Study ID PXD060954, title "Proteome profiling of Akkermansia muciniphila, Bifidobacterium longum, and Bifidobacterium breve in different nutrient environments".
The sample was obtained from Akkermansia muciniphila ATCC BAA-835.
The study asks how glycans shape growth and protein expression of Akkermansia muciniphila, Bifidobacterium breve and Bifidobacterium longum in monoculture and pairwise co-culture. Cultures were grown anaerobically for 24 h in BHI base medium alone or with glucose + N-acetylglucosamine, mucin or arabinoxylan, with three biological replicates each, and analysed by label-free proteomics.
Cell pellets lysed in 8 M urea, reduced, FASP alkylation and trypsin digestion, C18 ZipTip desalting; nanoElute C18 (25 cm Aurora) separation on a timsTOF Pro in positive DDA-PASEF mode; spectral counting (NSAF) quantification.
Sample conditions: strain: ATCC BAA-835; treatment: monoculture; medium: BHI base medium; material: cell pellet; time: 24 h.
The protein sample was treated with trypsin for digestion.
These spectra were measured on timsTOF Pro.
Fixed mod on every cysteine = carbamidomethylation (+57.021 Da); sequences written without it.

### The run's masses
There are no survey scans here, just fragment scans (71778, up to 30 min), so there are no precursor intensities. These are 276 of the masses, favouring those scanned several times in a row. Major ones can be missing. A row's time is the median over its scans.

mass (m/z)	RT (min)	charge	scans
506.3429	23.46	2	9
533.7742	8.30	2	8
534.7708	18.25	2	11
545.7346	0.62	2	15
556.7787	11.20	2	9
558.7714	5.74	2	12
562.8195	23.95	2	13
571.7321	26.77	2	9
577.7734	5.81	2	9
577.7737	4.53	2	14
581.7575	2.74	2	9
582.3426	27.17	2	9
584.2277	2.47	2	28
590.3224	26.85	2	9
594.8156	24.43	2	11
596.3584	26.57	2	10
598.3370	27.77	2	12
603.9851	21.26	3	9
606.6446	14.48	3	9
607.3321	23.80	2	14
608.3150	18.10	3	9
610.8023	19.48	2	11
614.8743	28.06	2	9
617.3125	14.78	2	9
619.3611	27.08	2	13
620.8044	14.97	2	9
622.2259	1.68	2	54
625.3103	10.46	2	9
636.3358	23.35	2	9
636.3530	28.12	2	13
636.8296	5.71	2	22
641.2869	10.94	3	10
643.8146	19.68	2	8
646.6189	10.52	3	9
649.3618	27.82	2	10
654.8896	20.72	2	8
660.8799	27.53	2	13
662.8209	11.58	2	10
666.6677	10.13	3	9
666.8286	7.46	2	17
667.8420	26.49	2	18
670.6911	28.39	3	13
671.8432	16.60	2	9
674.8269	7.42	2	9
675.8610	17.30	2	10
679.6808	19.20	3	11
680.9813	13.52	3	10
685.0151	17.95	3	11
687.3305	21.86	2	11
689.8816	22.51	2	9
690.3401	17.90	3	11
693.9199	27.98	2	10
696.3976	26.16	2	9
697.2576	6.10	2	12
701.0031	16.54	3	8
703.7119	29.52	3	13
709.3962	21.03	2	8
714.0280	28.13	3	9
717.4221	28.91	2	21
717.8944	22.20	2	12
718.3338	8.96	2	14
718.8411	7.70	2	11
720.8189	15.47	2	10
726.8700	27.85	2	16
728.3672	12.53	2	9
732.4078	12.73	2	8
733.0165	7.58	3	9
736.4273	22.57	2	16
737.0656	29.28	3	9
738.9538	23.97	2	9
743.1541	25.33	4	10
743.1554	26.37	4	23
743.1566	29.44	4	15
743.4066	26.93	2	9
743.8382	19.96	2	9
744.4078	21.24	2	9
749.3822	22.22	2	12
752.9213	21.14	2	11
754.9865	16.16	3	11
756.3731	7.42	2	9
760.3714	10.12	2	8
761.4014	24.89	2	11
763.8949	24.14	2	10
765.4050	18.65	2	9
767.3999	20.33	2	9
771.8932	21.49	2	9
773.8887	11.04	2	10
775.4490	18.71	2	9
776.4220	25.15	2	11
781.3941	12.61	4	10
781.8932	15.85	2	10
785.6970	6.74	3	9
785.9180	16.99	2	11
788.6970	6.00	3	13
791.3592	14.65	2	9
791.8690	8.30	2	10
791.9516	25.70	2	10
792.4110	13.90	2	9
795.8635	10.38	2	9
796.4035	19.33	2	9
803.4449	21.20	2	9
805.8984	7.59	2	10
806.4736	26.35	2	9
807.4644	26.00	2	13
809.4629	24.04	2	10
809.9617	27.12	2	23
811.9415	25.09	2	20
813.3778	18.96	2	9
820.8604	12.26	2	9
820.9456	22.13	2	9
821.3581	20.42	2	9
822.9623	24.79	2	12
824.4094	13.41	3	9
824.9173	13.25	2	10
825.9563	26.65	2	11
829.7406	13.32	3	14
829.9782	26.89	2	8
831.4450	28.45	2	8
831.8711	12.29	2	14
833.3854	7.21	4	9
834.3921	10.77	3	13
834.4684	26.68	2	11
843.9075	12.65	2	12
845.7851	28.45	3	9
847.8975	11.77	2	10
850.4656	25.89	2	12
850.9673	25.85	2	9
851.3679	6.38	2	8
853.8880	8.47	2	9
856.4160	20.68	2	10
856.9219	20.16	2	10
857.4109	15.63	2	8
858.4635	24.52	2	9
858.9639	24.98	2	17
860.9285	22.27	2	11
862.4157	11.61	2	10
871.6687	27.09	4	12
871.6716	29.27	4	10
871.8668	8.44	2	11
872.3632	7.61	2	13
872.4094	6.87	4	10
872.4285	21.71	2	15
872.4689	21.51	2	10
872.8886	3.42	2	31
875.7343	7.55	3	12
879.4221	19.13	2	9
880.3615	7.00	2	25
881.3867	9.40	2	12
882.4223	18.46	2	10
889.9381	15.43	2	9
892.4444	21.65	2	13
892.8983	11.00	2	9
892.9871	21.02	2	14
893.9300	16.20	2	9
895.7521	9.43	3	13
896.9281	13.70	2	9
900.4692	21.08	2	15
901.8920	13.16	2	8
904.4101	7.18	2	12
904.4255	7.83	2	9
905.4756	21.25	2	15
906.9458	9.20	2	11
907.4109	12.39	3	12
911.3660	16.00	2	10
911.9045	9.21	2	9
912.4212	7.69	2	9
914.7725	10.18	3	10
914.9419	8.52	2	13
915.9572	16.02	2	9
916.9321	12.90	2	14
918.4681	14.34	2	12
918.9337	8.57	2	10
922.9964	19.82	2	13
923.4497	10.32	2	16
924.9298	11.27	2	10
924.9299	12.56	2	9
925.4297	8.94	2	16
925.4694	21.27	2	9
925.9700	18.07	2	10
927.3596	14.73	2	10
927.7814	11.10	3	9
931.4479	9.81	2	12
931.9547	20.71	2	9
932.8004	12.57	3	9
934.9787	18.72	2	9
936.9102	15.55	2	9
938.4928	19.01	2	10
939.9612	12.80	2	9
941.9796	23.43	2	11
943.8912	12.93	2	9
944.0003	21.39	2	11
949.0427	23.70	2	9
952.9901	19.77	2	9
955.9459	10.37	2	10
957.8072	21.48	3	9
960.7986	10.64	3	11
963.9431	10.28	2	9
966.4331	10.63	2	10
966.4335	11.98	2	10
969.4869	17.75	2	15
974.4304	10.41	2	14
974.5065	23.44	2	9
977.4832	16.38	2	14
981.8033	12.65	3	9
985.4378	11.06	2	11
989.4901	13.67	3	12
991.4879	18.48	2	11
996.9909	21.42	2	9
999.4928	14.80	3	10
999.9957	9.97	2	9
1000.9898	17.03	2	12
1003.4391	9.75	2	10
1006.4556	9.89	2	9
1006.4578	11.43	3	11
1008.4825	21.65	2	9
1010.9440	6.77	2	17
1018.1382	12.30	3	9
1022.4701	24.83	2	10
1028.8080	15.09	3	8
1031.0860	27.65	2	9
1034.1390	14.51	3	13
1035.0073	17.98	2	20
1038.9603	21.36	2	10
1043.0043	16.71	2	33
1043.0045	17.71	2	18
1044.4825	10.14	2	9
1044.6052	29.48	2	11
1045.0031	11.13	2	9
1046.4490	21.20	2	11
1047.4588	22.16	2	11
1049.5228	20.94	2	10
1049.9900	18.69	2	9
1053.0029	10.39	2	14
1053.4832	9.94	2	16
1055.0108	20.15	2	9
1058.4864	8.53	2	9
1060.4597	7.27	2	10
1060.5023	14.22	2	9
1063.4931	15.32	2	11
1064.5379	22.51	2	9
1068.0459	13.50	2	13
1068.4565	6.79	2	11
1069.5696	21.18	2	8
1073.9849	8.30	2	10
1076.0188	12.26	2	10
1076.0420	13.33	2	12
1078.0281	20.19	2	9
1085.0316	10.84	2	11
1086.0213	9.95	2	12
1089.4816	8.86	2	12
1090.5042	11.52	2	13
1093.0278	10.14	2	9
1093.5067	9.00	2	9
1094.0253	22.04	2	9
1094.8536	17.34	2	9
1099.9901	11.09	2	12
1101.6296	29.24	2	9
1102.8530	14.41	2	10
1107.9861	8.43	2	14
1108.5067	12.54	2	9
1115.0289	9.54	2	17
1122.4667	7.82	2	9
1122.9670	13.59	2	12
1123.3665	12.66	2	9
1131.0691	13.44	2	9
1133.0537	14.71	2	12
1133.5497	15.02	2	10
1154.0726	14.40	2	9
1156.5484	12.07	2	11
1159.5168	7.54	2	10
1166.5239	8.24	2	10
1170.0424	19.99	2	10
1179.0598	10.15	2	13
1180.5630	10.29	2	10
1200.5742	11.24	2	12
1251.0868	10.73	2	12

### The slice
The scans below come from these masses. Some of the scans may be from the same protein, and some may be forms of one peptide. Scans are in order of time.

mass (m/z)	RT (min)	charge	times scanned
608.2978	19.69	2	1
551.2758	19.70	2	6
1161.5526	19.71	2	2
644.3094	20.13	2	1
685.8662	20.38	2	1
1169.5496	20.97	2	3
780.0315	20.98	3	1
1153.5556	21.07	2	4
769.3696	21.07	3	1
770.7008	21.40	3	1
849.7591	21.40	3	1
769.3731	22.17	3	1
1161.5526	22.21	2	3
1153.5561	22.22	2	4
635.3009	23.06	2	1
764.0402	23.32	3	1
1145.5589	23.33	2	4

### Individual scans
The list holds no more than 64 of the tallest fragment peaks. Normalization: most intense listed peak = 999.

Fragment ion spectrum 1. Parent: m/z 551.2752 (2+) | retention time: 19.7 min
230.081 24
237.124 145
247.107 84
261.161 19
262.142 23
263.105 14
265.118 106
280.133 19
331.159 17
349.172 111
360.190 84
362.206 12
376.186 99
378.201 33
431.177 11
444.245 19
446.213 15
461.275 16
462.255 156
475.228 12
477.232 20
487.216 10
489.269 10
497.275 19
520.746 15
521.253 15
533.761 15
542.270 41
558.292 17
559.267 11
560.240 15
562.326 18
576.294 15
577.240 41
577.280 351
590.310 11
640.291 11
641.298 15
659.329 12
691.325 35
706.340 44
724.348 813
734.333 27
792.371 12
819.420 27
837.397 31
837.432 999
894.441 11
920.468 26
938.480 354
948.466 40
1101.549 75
Peaks accounted for:
- 237.124: a2
- 247.107: b2-H2O
- 261.161: int LF
- 262.142: y2
- 265.118: b2
- 331.159: y3-H2O
- 349.172: y3
- 360.190: b3-H2O
- 362.206: int TLF
- 376.186: int LFD
- 378.201: b3
- 431.177: int DLSD
- 444.245: y4-H2O
- 462.255: y4
- 477.232: int TLFD
- 489.269: int LFDL
- 542.270: parent-H2O²⁺
- 559.267: y5-H2O
- 577.280: y5
- 640.291: b5
- 706.340: y6-H2O
- 724.348: y6
- 819.420: y7-H2O
- 837.432: y7
- 920.468: y8-H2O
- 938.480: y8
- 1101.549: parent
Possible sequences:
  YTLFDLSDK: almost certain

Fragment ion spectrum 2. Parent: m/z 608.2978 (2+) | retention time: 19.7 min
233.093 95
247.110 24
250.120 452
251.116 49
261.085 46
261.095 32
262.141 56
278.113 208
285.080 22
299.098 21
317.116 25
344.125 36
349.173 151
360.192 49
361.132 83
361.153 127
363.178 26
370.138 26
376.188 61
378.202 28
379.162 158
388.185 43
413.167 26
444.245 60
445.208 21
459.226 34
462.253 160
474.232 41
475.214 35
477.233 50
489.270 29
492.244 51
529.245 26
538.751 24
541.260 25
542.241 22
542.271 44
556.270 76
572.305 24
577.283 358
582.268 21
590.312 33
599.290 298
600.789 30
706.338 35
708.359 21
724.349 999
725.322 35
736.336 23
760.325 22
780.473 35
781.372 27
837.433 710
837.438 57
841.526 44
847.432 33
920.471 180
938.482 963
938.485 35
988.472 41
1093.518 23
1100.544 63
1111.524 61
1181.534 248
Against scan 1, this peptide measures about 114.05 Da heavier. Recurring here: scan 1's y2, y3, y4, y5, y6, y7 and y8. Moved by the same mass: scan 1's b2 to 379.162 (b3 here), b3 to 492.244 (b4 here).
Peaks accounted for:
- 250.120: a2
- 261.085: b2-NH3
- 262.141: y2
- 278.113: b2
- 349.173: y3
- 360.192: int YTL-H2O
- 361.153: b3-H2O
- 376.188: int LFD
- 378.202: int YTL
- 379.162: b3
- 444.245: y4-H2O
- 462.253: y4
- 474.232: b4-H2O
- 475.214: b4-NH3
- 477.233: int TLFD
- 489.270: int LFDL
- 492.244: b4
- 542.271: y9-H2O²⁺
- 577.283: y5
- 599.290: parent-H2O²⁺
- 706.338: y6-H2O
- 724.349: y6
- 736.336: b6-H2O
- 837.433: y7
- 920.471: y8-H2O
- 938.482: y8
Possible sequences:
  NYTLFDLSDK: almost certain

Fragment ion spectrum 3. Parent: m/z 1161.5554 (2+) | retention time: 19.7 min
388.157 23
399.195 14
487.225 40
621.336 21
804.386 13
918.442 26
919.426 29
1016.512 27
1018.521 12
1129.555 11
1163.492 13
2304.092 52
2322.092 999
Peaks accounted for:
- 388.157: b3
- 487.225: b4
- 621.336: y5
- 918.442: y16²⁺
- 1016.512: b9
- 2322.092: parent
Possible sequences:
  GW(+15.99)QVPAFTLPANCQDTVVM(+15.99)R: less likely

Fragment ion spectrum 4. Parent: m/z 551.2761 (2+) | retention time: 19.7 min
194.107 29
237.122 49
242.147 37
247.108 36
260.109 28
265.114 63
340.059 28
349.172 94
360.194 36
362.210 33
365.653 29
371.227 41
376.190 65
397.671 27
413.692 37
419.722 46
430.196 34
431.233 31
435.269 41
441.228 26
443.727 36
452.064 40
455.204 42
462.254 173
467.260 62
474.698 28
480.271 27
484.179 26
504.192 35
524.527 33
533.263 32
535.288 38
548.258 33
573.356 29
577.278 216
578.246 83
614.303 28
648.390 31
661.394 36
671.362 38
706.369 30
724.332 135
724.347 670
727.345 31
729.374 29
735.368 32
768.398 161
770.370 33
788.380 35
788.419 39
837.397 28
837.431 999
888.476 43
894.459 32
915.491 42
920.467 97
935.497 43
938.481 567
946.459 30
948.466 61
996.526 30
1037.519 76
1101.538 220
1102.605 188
Same precursor as scan 1 and at about the same time. Recurring here: scan 1's b2, y3, y4, y5, y6, y7 and y8.
Peaks accounted for:
- 237.122: a2
- 247.108: b2-H2O
- 265.114: b2
- 349.172: y3
- 360.194: b3-H2O
- 462.254: y4
- 577.278: y5
- 724.347: y6
- 735.368: b6-H2O
- 837.431: y7
- 920.467: y8-H2O
- 938.481: y8
- 1101.538: parent
Possible sequences:
  YTLFDLSDK: almost certain

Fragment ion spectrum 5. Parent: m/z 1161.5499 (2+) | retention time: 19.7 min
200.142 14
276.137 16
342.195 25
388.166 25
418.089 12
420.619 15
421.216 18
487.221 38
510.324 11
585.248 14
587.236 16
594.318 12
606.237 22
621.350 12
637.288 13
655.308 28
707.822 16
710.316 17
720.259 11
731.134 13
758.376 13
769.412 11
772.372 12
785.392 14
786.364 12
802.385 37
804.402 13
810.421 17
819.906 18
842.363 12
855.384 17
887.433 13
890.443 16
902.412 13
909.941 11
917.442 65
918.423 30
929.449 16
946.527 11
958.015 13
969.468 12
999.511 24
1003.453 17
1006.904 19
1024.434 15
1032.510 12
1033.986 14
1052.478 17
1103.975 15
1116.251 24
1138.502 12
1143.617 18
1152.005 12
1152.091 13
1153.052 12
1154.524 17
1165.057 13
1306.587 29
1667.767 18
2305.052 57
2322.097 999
Peaks accounted for:
- 388.166: b3
- 421.216: y3
- 487.221: b4
- 621.350: y5
- 655.308: b6
- 802.385: b7
- 909.941: y16-NH3²⁺
- 999.511: b9-NH3
- 1138.502: y9
- 1153.052: parent-NH3²⁺
- 1306.587: y11
- 1667.767: y14
- 2322.097: parent
Possible sequences:
  GW(+15.99)QVPAFTLPANCQDTVVM(+15.99)R: about even

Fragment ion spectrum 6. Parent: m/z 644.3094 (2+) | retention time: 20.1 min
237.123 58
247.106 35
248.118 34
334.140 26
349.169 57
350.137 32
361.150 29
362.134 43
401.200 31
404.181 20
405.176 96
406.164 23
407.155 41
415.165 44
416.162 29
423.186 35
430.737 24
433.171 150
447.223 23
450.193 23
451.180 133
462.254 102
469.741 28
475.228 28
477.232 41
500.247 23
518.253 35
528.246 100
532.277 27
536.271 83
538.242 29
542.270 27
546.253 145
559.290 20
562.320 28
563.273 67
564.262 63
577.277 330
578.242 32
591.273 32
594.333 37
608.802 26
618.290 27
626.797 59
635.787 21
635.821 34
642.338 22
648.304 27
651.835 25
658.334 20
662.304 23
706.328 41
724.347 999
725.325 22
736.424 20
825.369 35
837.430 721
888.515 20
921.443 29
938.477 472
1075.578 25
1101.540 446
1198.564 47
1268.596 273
Relative to scan 2, this peptide measures about 72.02 Da heavier. Shared peaks include scan 2's y3, y4, y5, y6, y7 and y8. Moved by the same mass: that scan's b2 to 350.137 (b3 here), b3 to 451.180 (b4 here), b4 to 564.262 (b5 here).
Peaks accounted for:
- 349.169: y3
- 350.137: b3
- 423.186: a4
- 433.171: b4-H2O
- 451.180: b4
- 462.254: y4
- 469.741: y8²⁺
- 477.232: int TLFD
- 536.271: a5
- 542.270: y9-H2O²⁺
- 546.253: b5-H2O
- 564.262: b5
- 577.277: y5
- 635.787: parent-NH3²⁺
- 706.328: y6-H2O
- 724.347: y6
- 837.430: y7
- 921.443: b8-H2O
- 938.477: y8
- 1101.540: y9
- 1198.564: y10-H2O
Possible sequences:
  AN(+0.98)YTLFDLSDK: highly likely

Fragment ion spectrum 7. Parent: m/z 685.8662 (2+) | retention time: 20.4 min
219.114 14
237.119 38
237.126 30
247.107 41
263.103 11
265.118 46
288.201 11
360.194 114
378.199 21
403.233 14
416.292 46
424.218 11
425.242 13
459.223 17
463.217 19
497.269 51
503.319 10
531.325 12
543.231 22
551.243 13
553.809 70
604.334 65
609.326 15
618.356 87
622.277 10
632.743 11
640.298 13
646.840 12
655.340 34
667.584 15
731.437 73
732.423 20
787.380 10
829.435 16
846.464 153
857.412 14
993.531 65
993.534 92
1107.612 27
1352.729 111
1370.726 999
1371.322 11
Relative to scan 4, this peptide measures about 269.18 Da heavier. Recurring here: that scan's b2. Moved by the same mass: scan 4's y3 to 618.356 (y5 here), y4 to 731.437 (y6 here), y5 to 846.464 (y7 here), y6 to 993.534 (y8 here).
Peaks accounted for:
- 237.126: a2
- 247.107: b2-H2O
- 265.118: b2
- 288.201: y2
- 360.194: b3-H2O
- 378.199: b3
- 416.292: y3
- 463.217: int FDLS
- 497.269: y8²⁺
- 531.325: y4
- 553.809: y9²⁺
- 604.334: y10²⁺
- 618.356: y5
- 622.277: b5-H2O
- 640.298: b5
- 731.437: y6
- 829.435: y7-NH3
- 846.464: y7
- 993.534: y8
- 1370.726: parent
Possible sequences:
  YTLFDLSDKLR: almost certain

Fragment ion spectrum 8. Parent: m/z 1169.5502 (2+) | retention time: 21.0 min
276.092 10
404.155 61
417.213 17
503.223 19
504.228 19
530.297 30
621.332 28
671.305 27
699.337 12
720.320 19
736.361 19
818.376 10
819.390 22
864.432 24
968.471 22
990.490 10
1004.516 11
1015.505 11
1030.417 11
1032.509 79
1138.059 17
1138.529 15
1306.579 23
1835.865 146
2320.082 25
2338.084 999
Peaks accounted for:
- 276.092: b2
- 404.155: b3
- 417.213: int PAFT
- 503.223: b4
- 530.297: int PAFTL
- 621.332: y5
- 671.305: b6
- 736.361: y6
- 818.376: b7
- 1004.516: a9
- 1032.509: b9
- 1306.579: y11
- 1835.865: y16
- 2338.084: parent
Possible sequences:
  GW(+31.99)QVPAFTLPANCQDTVVM(+15.99)R: about even

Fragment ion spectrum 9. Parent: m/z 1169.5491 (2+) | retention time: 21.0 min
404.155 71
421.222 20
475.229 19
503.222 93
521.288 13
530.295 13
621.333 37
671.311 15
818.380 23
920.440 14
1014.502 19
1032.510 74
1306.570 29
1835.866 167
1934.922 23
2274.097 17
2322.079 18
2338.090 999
Peaks accounted for:
- 404.155: b3
- 421.222: y3
- 475.229: a4
- 503.222: b4
- 530.295: int PAFTL
- 621.333: y5
- 671.311: b6
- 818.380: b7
- 1014.502: b9-H2O
- 1032.510: b9
- 1306.570: y11
- 1835.866: y16
- 1934.922: y17
- 2338.090: parent
Possible sequences:
  GW(+31.99)QVPAFTLPANCQDTVVM(+15.99)R: about even

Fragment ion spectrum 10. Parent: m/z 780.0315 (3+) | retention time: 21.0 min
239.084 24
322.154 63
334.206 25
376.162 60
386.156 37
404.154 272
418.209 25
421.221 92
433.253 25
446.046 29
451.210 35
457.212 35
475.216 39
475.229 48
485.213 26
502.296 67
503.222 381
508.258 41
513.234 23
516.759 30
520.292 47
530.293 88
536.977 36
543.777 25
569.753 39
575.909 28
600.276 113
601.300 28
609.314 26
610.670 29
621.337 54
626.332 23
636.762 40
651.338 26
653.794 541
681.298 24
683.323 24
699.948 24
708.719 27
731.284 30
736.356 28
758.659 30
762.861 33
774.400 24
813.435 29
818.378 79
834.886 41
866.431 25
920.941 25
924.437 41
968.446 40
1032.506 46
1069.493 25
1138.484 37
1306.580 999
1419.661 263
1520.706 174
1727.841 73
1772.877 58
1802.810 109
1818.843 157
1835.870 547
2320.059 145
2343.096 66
Peaks accounted for:
- 322.154: y2
- 376.162: a3
- 404.154: b3
- 421.221: y3
- 475.229: a4
- 485.213: b4-H2O
- 503.222: b4
- 520.292: y4
- 530.293: int PAFTL
- 569.753: y9²⁺
- 600.276: b5
- 621.337: y5
- 653.794: y11²⁺
- 736.356: y6
- 818.378: b7
- 1032.506: b9
- 1138.484: y9
- 1306.580: y11
- 1419.661: y12
- 1520.706: y13
- 1818.843: y16-NH3
- 1835.870: y16
Possible sequences:
  GW(+31.99)QVPAFTLPANCQDTVVM(+15.99)R: highly likely

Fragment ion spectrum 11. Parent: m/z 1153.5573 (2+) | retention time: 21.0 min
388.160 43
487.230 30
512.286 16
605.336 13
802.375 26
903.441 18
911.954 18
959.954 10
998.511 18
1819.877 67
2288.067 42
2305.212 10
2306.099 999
Peaks accounted for:
- 388.160: b3
- 487.230: b4
- 605.336: y5
- 802.375: b7
- 903.441: b8
- 998.511: b9-H2O
- 1819.877: y16
- 2306.099: parent
Possible sequences:
  GW(+15.99)QVPAFTLPANCQDTVVMR: about even

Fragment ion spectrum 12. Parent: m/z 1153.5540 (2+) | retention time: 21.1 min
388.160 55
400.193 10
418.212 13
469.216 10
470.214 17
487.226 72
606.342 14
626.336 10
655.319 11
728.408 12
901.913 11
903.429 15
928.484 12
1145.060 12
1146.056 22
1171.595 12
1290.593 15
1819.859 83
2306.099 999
Peaks accounted for:
- 388.160: b3
- 469.216: b4-H2O
- 487.226: b4
- 655.319: b6
- 901.913: y16-NH3²⁺
- 903.429: b8
- 1290.593: y11
- 1819.859: y16
- 2306.099: parent
Possible sequences:
  GW(+15.99)QVPAFTLPANCQDTVVMR: about even

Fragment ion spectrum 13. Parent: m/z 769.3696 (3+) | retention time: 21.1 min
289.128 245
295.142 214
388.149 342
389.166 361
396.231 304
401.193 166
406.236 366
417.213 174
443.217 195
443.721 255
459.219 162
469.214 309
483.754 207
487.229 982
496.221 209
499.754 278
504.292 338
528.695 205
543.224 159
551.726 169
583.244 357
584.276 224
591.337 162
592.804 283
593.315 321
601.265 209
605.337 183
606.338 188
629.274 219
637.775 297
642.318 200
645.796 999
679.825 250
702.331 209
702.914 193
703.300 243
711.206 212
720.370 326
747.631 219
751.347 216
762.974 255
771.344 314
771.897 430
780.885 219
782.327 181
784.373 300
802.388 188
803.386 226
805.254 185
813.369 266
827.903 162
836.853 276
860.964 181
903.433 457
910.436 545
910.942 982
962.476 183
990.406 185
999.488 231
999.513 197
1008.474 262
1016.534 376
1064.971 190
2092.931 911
Peaks accounted for:
- 289.128: y2-NH3
- 417.213: int PAFT
- 469.214: b4-H2O
- 487.229: b4
- 496.221: y8-NH3²⁺
- 504.292: y4
- 584.276: b5
- 605.337: y5
- 645.796: y11²⁺
- 702.331: y12²⁺
- 720.370: y6
- 784.373: b7-H2O
- 802.388: b7
- 903.433: b8
- 910.436: y16²⁺
- 910.942: y16²⁺ M+1
- 999.488: b9-NH3
- 1008.474: y8
- 1016.534: b9
Possible sequences:
  GW(+15.99)QVPAFTLPANCQDTVVMR: less likely

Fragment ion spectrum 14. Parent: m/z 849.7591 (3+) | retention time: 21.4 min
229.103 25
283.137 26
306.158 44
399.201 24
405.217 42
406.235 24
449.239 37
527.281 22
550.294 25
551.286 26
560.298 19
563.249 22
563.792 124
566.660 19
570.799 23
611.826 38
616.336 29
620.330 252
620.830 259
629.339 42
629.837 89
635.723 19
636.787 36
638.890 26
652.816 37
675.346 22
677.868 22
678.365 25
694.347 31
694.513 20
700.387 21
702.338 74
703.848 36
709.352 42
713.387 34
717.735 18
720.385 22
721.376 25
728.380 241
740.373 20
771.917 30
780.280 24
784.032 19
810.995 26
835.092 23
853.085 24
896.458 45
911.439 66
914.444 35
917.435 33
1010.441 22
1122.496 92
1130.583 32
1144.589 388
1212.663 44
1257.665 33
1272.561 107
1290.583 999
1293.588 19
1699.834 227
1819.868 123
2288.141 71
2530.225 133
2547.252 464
Peaks accounted for:
- 283.137: int PAN
- 306.158: y2
- 563.792: b10-H2O²⁺
- 620.330: b11-H2O²⁺
- 620.830: b11-NH3²⁺
- 629.339: b11²⁺
- 636.787: y11-H2O²⁺
- 677.868: b12²⁺
- 678.365: b12²⁺ M+1
- 700.387: a6
- 702.338: y12²⁺
- 713.387: b13²⁺
- 728.380: b6
- 896.458: b8
- 914.444: b16²⁺
- 1122.496: y9
- 1144.589: b10
- 1257.665: b11
- 1272.561: y11-H2O
- 1290.583: y11
- 1699.834: b15
- 1819.868: y16
- 2547.252: parent
Possible sequences:
  TRGWQVPAFTLPANCQDTVVMR: highly likely

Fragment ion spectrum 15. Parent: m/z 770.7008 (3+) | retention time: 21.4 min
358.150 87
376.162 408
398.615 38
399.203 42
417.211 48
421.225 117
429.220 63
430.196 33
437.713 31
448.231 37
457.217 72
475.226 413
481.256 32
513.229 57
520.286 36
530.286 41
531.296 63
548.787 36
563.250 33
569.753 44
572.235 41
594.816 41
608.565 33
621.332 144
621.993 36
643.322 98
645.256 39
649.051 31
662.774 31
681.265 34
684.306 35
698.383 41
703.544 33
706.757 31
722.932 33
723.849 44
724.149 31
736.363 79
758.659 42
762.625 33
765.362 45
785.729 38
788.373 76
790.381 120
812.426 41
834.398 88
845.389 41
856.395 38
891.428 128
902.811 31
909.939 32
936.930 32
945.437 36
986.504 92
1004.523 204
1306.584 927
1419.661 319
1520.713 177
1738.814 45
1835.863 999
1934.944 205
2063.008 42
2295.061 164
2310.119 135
Against scan 10, the neutral mass is about 27.99 Da lighter. Shared peaks include scan 10's y4, y5, y6, y9²⁺, y11, y12, y13 and y16. Moved by the same mass: that scan's b3 to 376.162, b4 to 475.226, b7 to 790.381, b9 to 1004.523.
Peaks accounted for:
- 358.150: b3-H2O
- 376.162: b3
- 417.211: int PAFT
- 421.225: y3
- 457.217: b4-H2O
- 475.226: b4
- 520.286: y4
- 569.753: y9²⁺
- 621.332: y5
- 643.322: b6
- 736.363: y6
- 790.381: b7
- 834.398: y14²⁺
- 891.428: b8
- 909.939: y16-NH3²⁺
- 986.504: b9-H2O
- 1004.523: b9
- 1306.584: y11
- 1419.661: y12
- 1520.713: y13
- 1738.814: y15
- 1835.863: y16
- 1934.944: y17
- 2063.008: y18
Possible sequences:
  GW(+3.99)QVPAFTLPANCQDTVVM(+15.99)R: highly likely

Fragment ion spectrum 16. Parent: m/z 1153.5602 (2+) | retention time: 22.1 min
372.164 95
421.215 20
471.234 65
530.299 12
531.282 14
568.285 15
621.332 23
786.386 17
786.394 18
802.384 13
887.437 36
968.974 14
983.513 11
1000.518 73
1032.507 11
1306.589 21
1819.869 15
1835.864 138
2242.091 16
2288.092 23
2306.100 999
Relative to scan 15, the neutral mass is about 3.97 Da lighter. Recurring here: that scan's y3, y5, y11 and y16. Moved by the same mass: scan 15's b7 to 786.394, b8 to 887.437.
Peaks accounted for:
- 372.164: b3
- 421.215: y3
- 471.234: b4
- 568.285: b5
- 621.332: y5
- 786.394: b7
- 887.437: b8
- 1000.518: b9
- 1306.589: y11
- 1835.864: y16
- 2306.100: parent
Possible sequences:
  GWQVPAFTLPANCQDTVVM(+15.99)R: highly likely

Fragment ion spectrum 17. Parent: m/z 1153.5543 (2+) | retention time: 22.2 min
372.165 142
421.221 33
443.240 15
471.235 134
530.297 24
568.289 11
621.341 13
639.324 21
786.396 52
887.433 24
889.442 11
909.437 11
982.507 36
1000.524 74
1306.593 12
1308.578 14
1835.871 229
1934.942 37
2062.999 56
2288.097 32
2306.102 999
Same precursor as scan 16 and at about the same time. Shared peaks include that scan's b5, b7, b8, b9, y3, y5, y11 and y16.
Peaks accounted for:
- 372.165: b3
- 421.221: y3
- 443.240: a4
- 471.235: b4
- 530.297: int PAFTL
- 568.289: b5
- 621.341: y5
- 639.324: b6
- 786.396: b7
- 887.433: b8
- 909.437: y16-H2O²⁺
- 982.507: b9-H2O
- 1000.524: b9
- 1306.593: y11
- 1835.871: y16
- 1934.942: y17
- 2062.999: y18
- 2306.102: parent
Possible sequences:
  GWQVPAFTLPANCQDTVVM(+15.99)R: almost certain

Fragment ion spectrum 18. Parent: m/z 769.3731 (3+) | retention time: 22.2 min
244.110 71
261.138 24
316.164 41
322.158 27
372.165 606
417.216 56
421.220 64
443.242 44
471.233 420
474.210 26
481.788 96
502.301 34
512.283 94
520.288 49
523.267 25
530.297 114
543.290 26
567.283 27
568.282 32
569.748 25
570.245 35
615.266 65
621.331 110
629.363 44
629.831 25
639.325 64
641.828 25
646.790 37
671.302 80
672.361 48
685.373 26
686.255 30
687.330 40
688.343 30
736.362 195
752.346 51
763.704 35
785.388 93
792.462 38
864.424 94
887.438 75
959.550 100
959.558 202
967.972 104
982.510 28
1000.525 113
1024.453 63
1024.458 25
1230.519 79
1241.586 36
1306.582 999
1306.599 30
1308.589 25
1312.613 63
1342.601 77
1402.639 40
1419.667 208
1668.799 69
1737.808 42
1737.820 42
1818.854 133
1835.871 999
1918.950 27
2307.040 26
Same neutral mass as scan 17, in a different charge state and at about the same time. Recurring here: scan 17's b5, b6, b8, b9, y3, y5, y11 and y16.
Peaks accounted for:
- 244.110: b2
- 316.164: int PAF
- 322.158: y2
- 372.165: b3
- 421.220: y3
- 443.242: a4
- 471.233: b4
- 520.288: y4
- 530.297: int PAFTL
- 568.282: b5
- 569.748: y9²⁺
- 570.245: y9²⁺ M+1
- 621.331: y5
- 639.325: b6
- 672.361: y6-CH4SO
- 686.255: int PANCQD
- 736.362: y6
- 752.346: y13-NH3²⁺
- 763.704: parent-NH3³⁺
- 864.424: y7
- 887.438: b8
- 967.972: y17²⁺
- 982.510: b9-H2O
- 1000.525: b9
- 1024.453: y8
- 1306.582: y11
- 1402.639: y12-NH3
- 1419.667: y12
- 1818.854: y16-NH3
- 1835.871: y16
Possible sequences:
  GWQVPAFTLPANCQDTVVM(+15.99)R: almost certain

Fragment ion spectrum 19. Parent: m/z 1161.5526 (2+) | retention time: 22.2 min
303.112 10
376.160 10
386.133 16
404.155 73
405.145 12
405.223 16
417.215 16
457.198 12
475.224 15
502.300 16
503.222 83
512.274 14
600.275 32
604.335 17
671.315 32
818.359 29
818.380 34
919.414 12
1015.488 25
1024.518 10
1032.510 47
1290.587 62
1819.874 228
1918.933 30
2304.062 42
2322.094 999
Peaks accounted for:
- 376.160: a3
- 404.155: b3
- 405.223: y3
- 503.222: b4
- 600.275: b5
- 671.315: b6
- 818.380: b7
- 1015.488: b9-NH3
- 1032.510: b9
- 1290.587: y11
- 1819.874: y16
- 1918.933: y17
- 2322.094: parent
Possible sequences:
  GW(+31.99)QVPAFTLPANCQDTVVMR: about even

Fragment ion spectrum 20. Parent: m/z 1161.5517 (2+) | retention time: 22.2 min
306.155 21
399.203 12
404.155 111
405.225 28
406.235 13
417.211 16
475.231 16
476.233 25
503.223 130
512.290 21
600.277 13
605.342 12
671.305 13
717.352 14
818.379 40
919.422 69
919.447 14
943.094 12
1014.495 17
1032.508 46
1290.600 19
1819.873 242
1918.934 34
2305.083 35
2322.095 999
Compared with scan 10, this peptide measures about 15.98 Da lighter. Recurring here: that scan's b3, b4, b5, b7 and b9. Shifted by that mass: scan 10's y5 to 605.342, y11 to 1290.600, y16 to 1819.873.
Peaks accounted for:
- 306.155: y2
- 404.155: b3
- 405.225: y3
- 417.211: int PAFT
- 503.223: b4
- 600.277: b5
- 605.342: y5
- 671.305: b6
- 818.379: b7
- 919.422: b8
- 1014.495: b9-H2O
- 1032.508: b9
- 1290.600: y11
- 1819.873: y16
- 1918.934: y17
- 2322.095: parent
Possible sequences:
  GW(+31.99)QVPAFTLPANCQDTVVMR: highly likely

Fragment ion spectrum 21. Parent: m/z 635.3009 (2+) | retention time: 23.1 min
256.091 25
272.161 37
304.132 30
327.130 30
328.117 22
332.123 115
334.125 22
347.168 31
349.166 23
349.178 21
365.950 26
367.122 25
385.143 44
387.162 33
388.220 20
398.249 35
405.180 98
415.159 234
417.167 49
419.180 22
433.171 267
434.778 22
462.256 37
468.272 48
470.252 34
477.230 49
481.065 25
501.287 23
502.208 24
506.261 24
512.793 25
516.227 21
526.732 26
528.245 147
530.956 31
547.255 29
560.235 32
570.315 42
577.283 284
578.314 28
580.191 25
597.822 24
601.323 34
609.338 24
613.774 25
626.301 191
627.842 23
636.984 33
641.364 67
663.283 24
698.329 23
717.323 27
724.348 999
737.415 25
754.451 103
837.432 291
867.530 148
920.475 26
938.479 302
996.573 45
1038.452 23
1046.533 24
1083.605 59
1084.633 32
Relative to scan 6, this peptide measures about 18.02 Da lighter. The peaks in common include that scan's y3, y4, y5, y6, y7 and y8. Moved by the same mass: scan 6's b3 to 332.123, b4 to 433.171.
Peaks accounted for:
- 304.132: a3
- 332.123: b3
- 349.166: y3
- 415.159: b4-H2O
- 433.171: b4
- 462.256: y4
- 477.230: int TLFD
- 528.245: b5-H2O
- 577.283: y5
- 626.301: parent-H2O²⁺
- 724.348: y6
- 837.432: y7
- 920.475: y8-H2O
- 938.479: y8
Possible sequences:
  AN(-17.03)YTLFDLSDK: more likely than not

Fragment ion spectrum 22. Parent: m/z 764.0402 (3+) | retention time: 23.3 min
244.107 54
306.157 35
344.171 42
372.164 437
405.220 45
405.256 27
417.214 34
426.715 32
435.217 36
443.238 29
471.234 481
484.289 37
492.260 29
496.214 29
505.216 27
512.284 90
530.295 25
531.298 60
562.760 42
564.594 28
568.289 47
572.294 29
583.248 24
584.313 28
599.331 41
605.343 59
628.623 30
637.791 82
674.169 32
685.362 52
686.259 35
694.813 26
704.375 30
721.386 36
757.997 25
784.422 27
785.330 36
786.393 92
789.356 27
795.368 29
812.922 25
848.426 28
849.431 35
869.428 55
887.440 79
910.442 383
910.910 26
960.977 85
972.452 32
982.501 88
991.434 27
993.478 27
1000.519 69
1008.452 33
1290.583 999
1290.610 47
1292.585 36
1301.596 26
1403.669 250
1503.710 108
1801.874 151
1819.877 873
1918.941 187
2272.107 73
Relative to scan 17, the neutral mass is about 16.00 Da lighter. Shared peaks include that scan's b3, b4, b5, b7, b8 and b9. Moved by the same mass: scan 17's y5 to 605.343, y11 to 1290.583, y16 to 1819.877, y17 to 1918.941.
Peaks accounted for:
- 244.107: b2
- 306.157: y2
- 344.171: a3
- 372.164: b3
- 417.214: int PAFT
- 443.238: a4
- 471.234: b4
- 496.214: y8-NH3²⁺
- 530.295: int PAFTL
- 568.289: b5
- 605.343: y5
- 786.393: b7
- 848.426: y7
- 869.428: b8-H2O
- 887.440: b8
- 910.442: y16²⁺
- 982.501: b9-H2O
- 991.434: y8-NH3
- 1000.519: b9
- 1008.452: y8
- 1290.583: y11
- 1403.669: y12
- 1801.874: y16-H2O
- 1819.877: y16
- 1918.941: y17
Possible sequences:
  GWQVPAFTLPANCQDTVVMR: almost certain

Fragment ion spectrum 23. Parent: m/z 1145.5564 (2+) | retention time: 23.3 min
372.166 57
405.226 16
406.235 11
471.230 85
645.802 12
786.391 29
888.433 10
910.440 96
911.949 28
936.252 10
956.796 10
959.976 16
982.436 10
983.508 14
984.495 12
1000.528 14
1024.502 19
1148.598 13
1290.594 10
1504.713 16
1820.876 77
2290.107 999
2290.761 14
Same neutral mass as scan 22, in a different charge state and at about the same time. Shared peaks include scan 22's b3, b4, b7, b9, y11 and y16²⁺.
Peaks accounted for:
- 372.166: b3
- 405.226: y3
- 471.230: b4
- 645.802: y11²⁺
- 786.391: b7
- 910.440: y16²⁺
- 959.976: y17²⁺
- 983.508: b9-NH3
- 1000.528: b9
- 1290.594: y11
- 1504.713: y13
- 2290.107: parent
Possible sequences:
  GWQVPAFTLPANCQDTVVMR: highly likely

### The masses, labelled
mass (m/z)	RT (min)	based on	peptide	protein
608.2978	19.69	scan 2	NYTLFDLSDK	Glutamate decarboxylase (B2UN99)
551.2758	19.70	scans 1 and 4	YTLFDLSDK	Glutamate decarboxylase (B2UN99)
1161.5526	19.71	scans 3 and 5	GW(+15.99)QVPAFTLPANCQDTVVM(+15.99)R (only a guess)	Glutamate decarboxylase (B2UN99), if the peptide is right
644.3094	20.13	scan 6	AN(+0.98)YTLFDLSDK	Glutamate decarboxylase (B2UN99)
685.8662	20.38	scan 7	YTLFDLSDKLR	Glutamate decarboxylase (B2UN99)
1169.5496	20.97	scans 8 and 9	GW(+31.99)QVPAFTLPANCQDTVVM(+15.99)R (only a guess)	Glutamate decarboxylase (B2UN99), if the peptide is right
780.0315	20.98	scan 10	GW(+31.99)QVPAFTLPANCQDTVVM(+15.99)R	Glutamate decarboxylase (B2UN99)
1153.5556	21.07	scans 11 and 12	GW(+15.99)QVPAFTLPANCQDTVVMR (only a guess)	Glutamate decarboxylase (B2UN99), if the peptide is right
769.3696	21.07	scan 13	GW(+15.99)QVPAFTLPANCQDTVVMR (only a guess)	Glutamate decarboxylase (B2UN99), if the peptide is right
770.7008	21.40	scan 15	GW(+3.99)QVPAFTLPANCQDTVVM(+15.99)R	Glutamate decarboxylase (B2UN99)
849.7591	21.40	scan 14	TRGWQVPAFTLPANCQDTVVMR	Glutamate decarboxylase (B2UN99)
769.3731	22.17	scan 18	GWQVPAFTLPANCQDTVVM(+15.99)R	Glutamate decarboxylase (B2UN99)
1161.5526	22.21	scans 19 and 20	GW(+31.99)QVPAFTLPANCQDTVVMR	Glutamate decarboxylase (B2UN99)
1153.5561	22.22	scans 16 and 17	GWQVPAFTLPANCQDTVVM(+15.99)R	Glutamate decarboxylase (B2UN99)
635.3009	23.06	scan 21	AN(-17.03)YTLFDLSDK (uncertain)	Glutamate decarboxylase (B2UN99), if the peptide is right
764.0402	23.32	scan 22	GWQVPAFTLPANCQDTVVMR	Glutamate decarboxylase (B2UN99)
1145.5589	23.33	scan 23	GWQVPAFTLPANCQDTVVMR	Glutamate decarboxylase (B2UN99)

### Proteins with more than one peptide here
- Scans 1, 2, 4, 6, 7, 10, 14, 15, 16, 17, 18, 20, 22 and 23: 6 peptides of Glutamate decarboxylase (Amuc_0372, B2UN99). These scans cover residues 386-420 of its 466 residues. Scans 3, 5, 8, 9, 11, 12, 13, 19 and 21 may belong here too.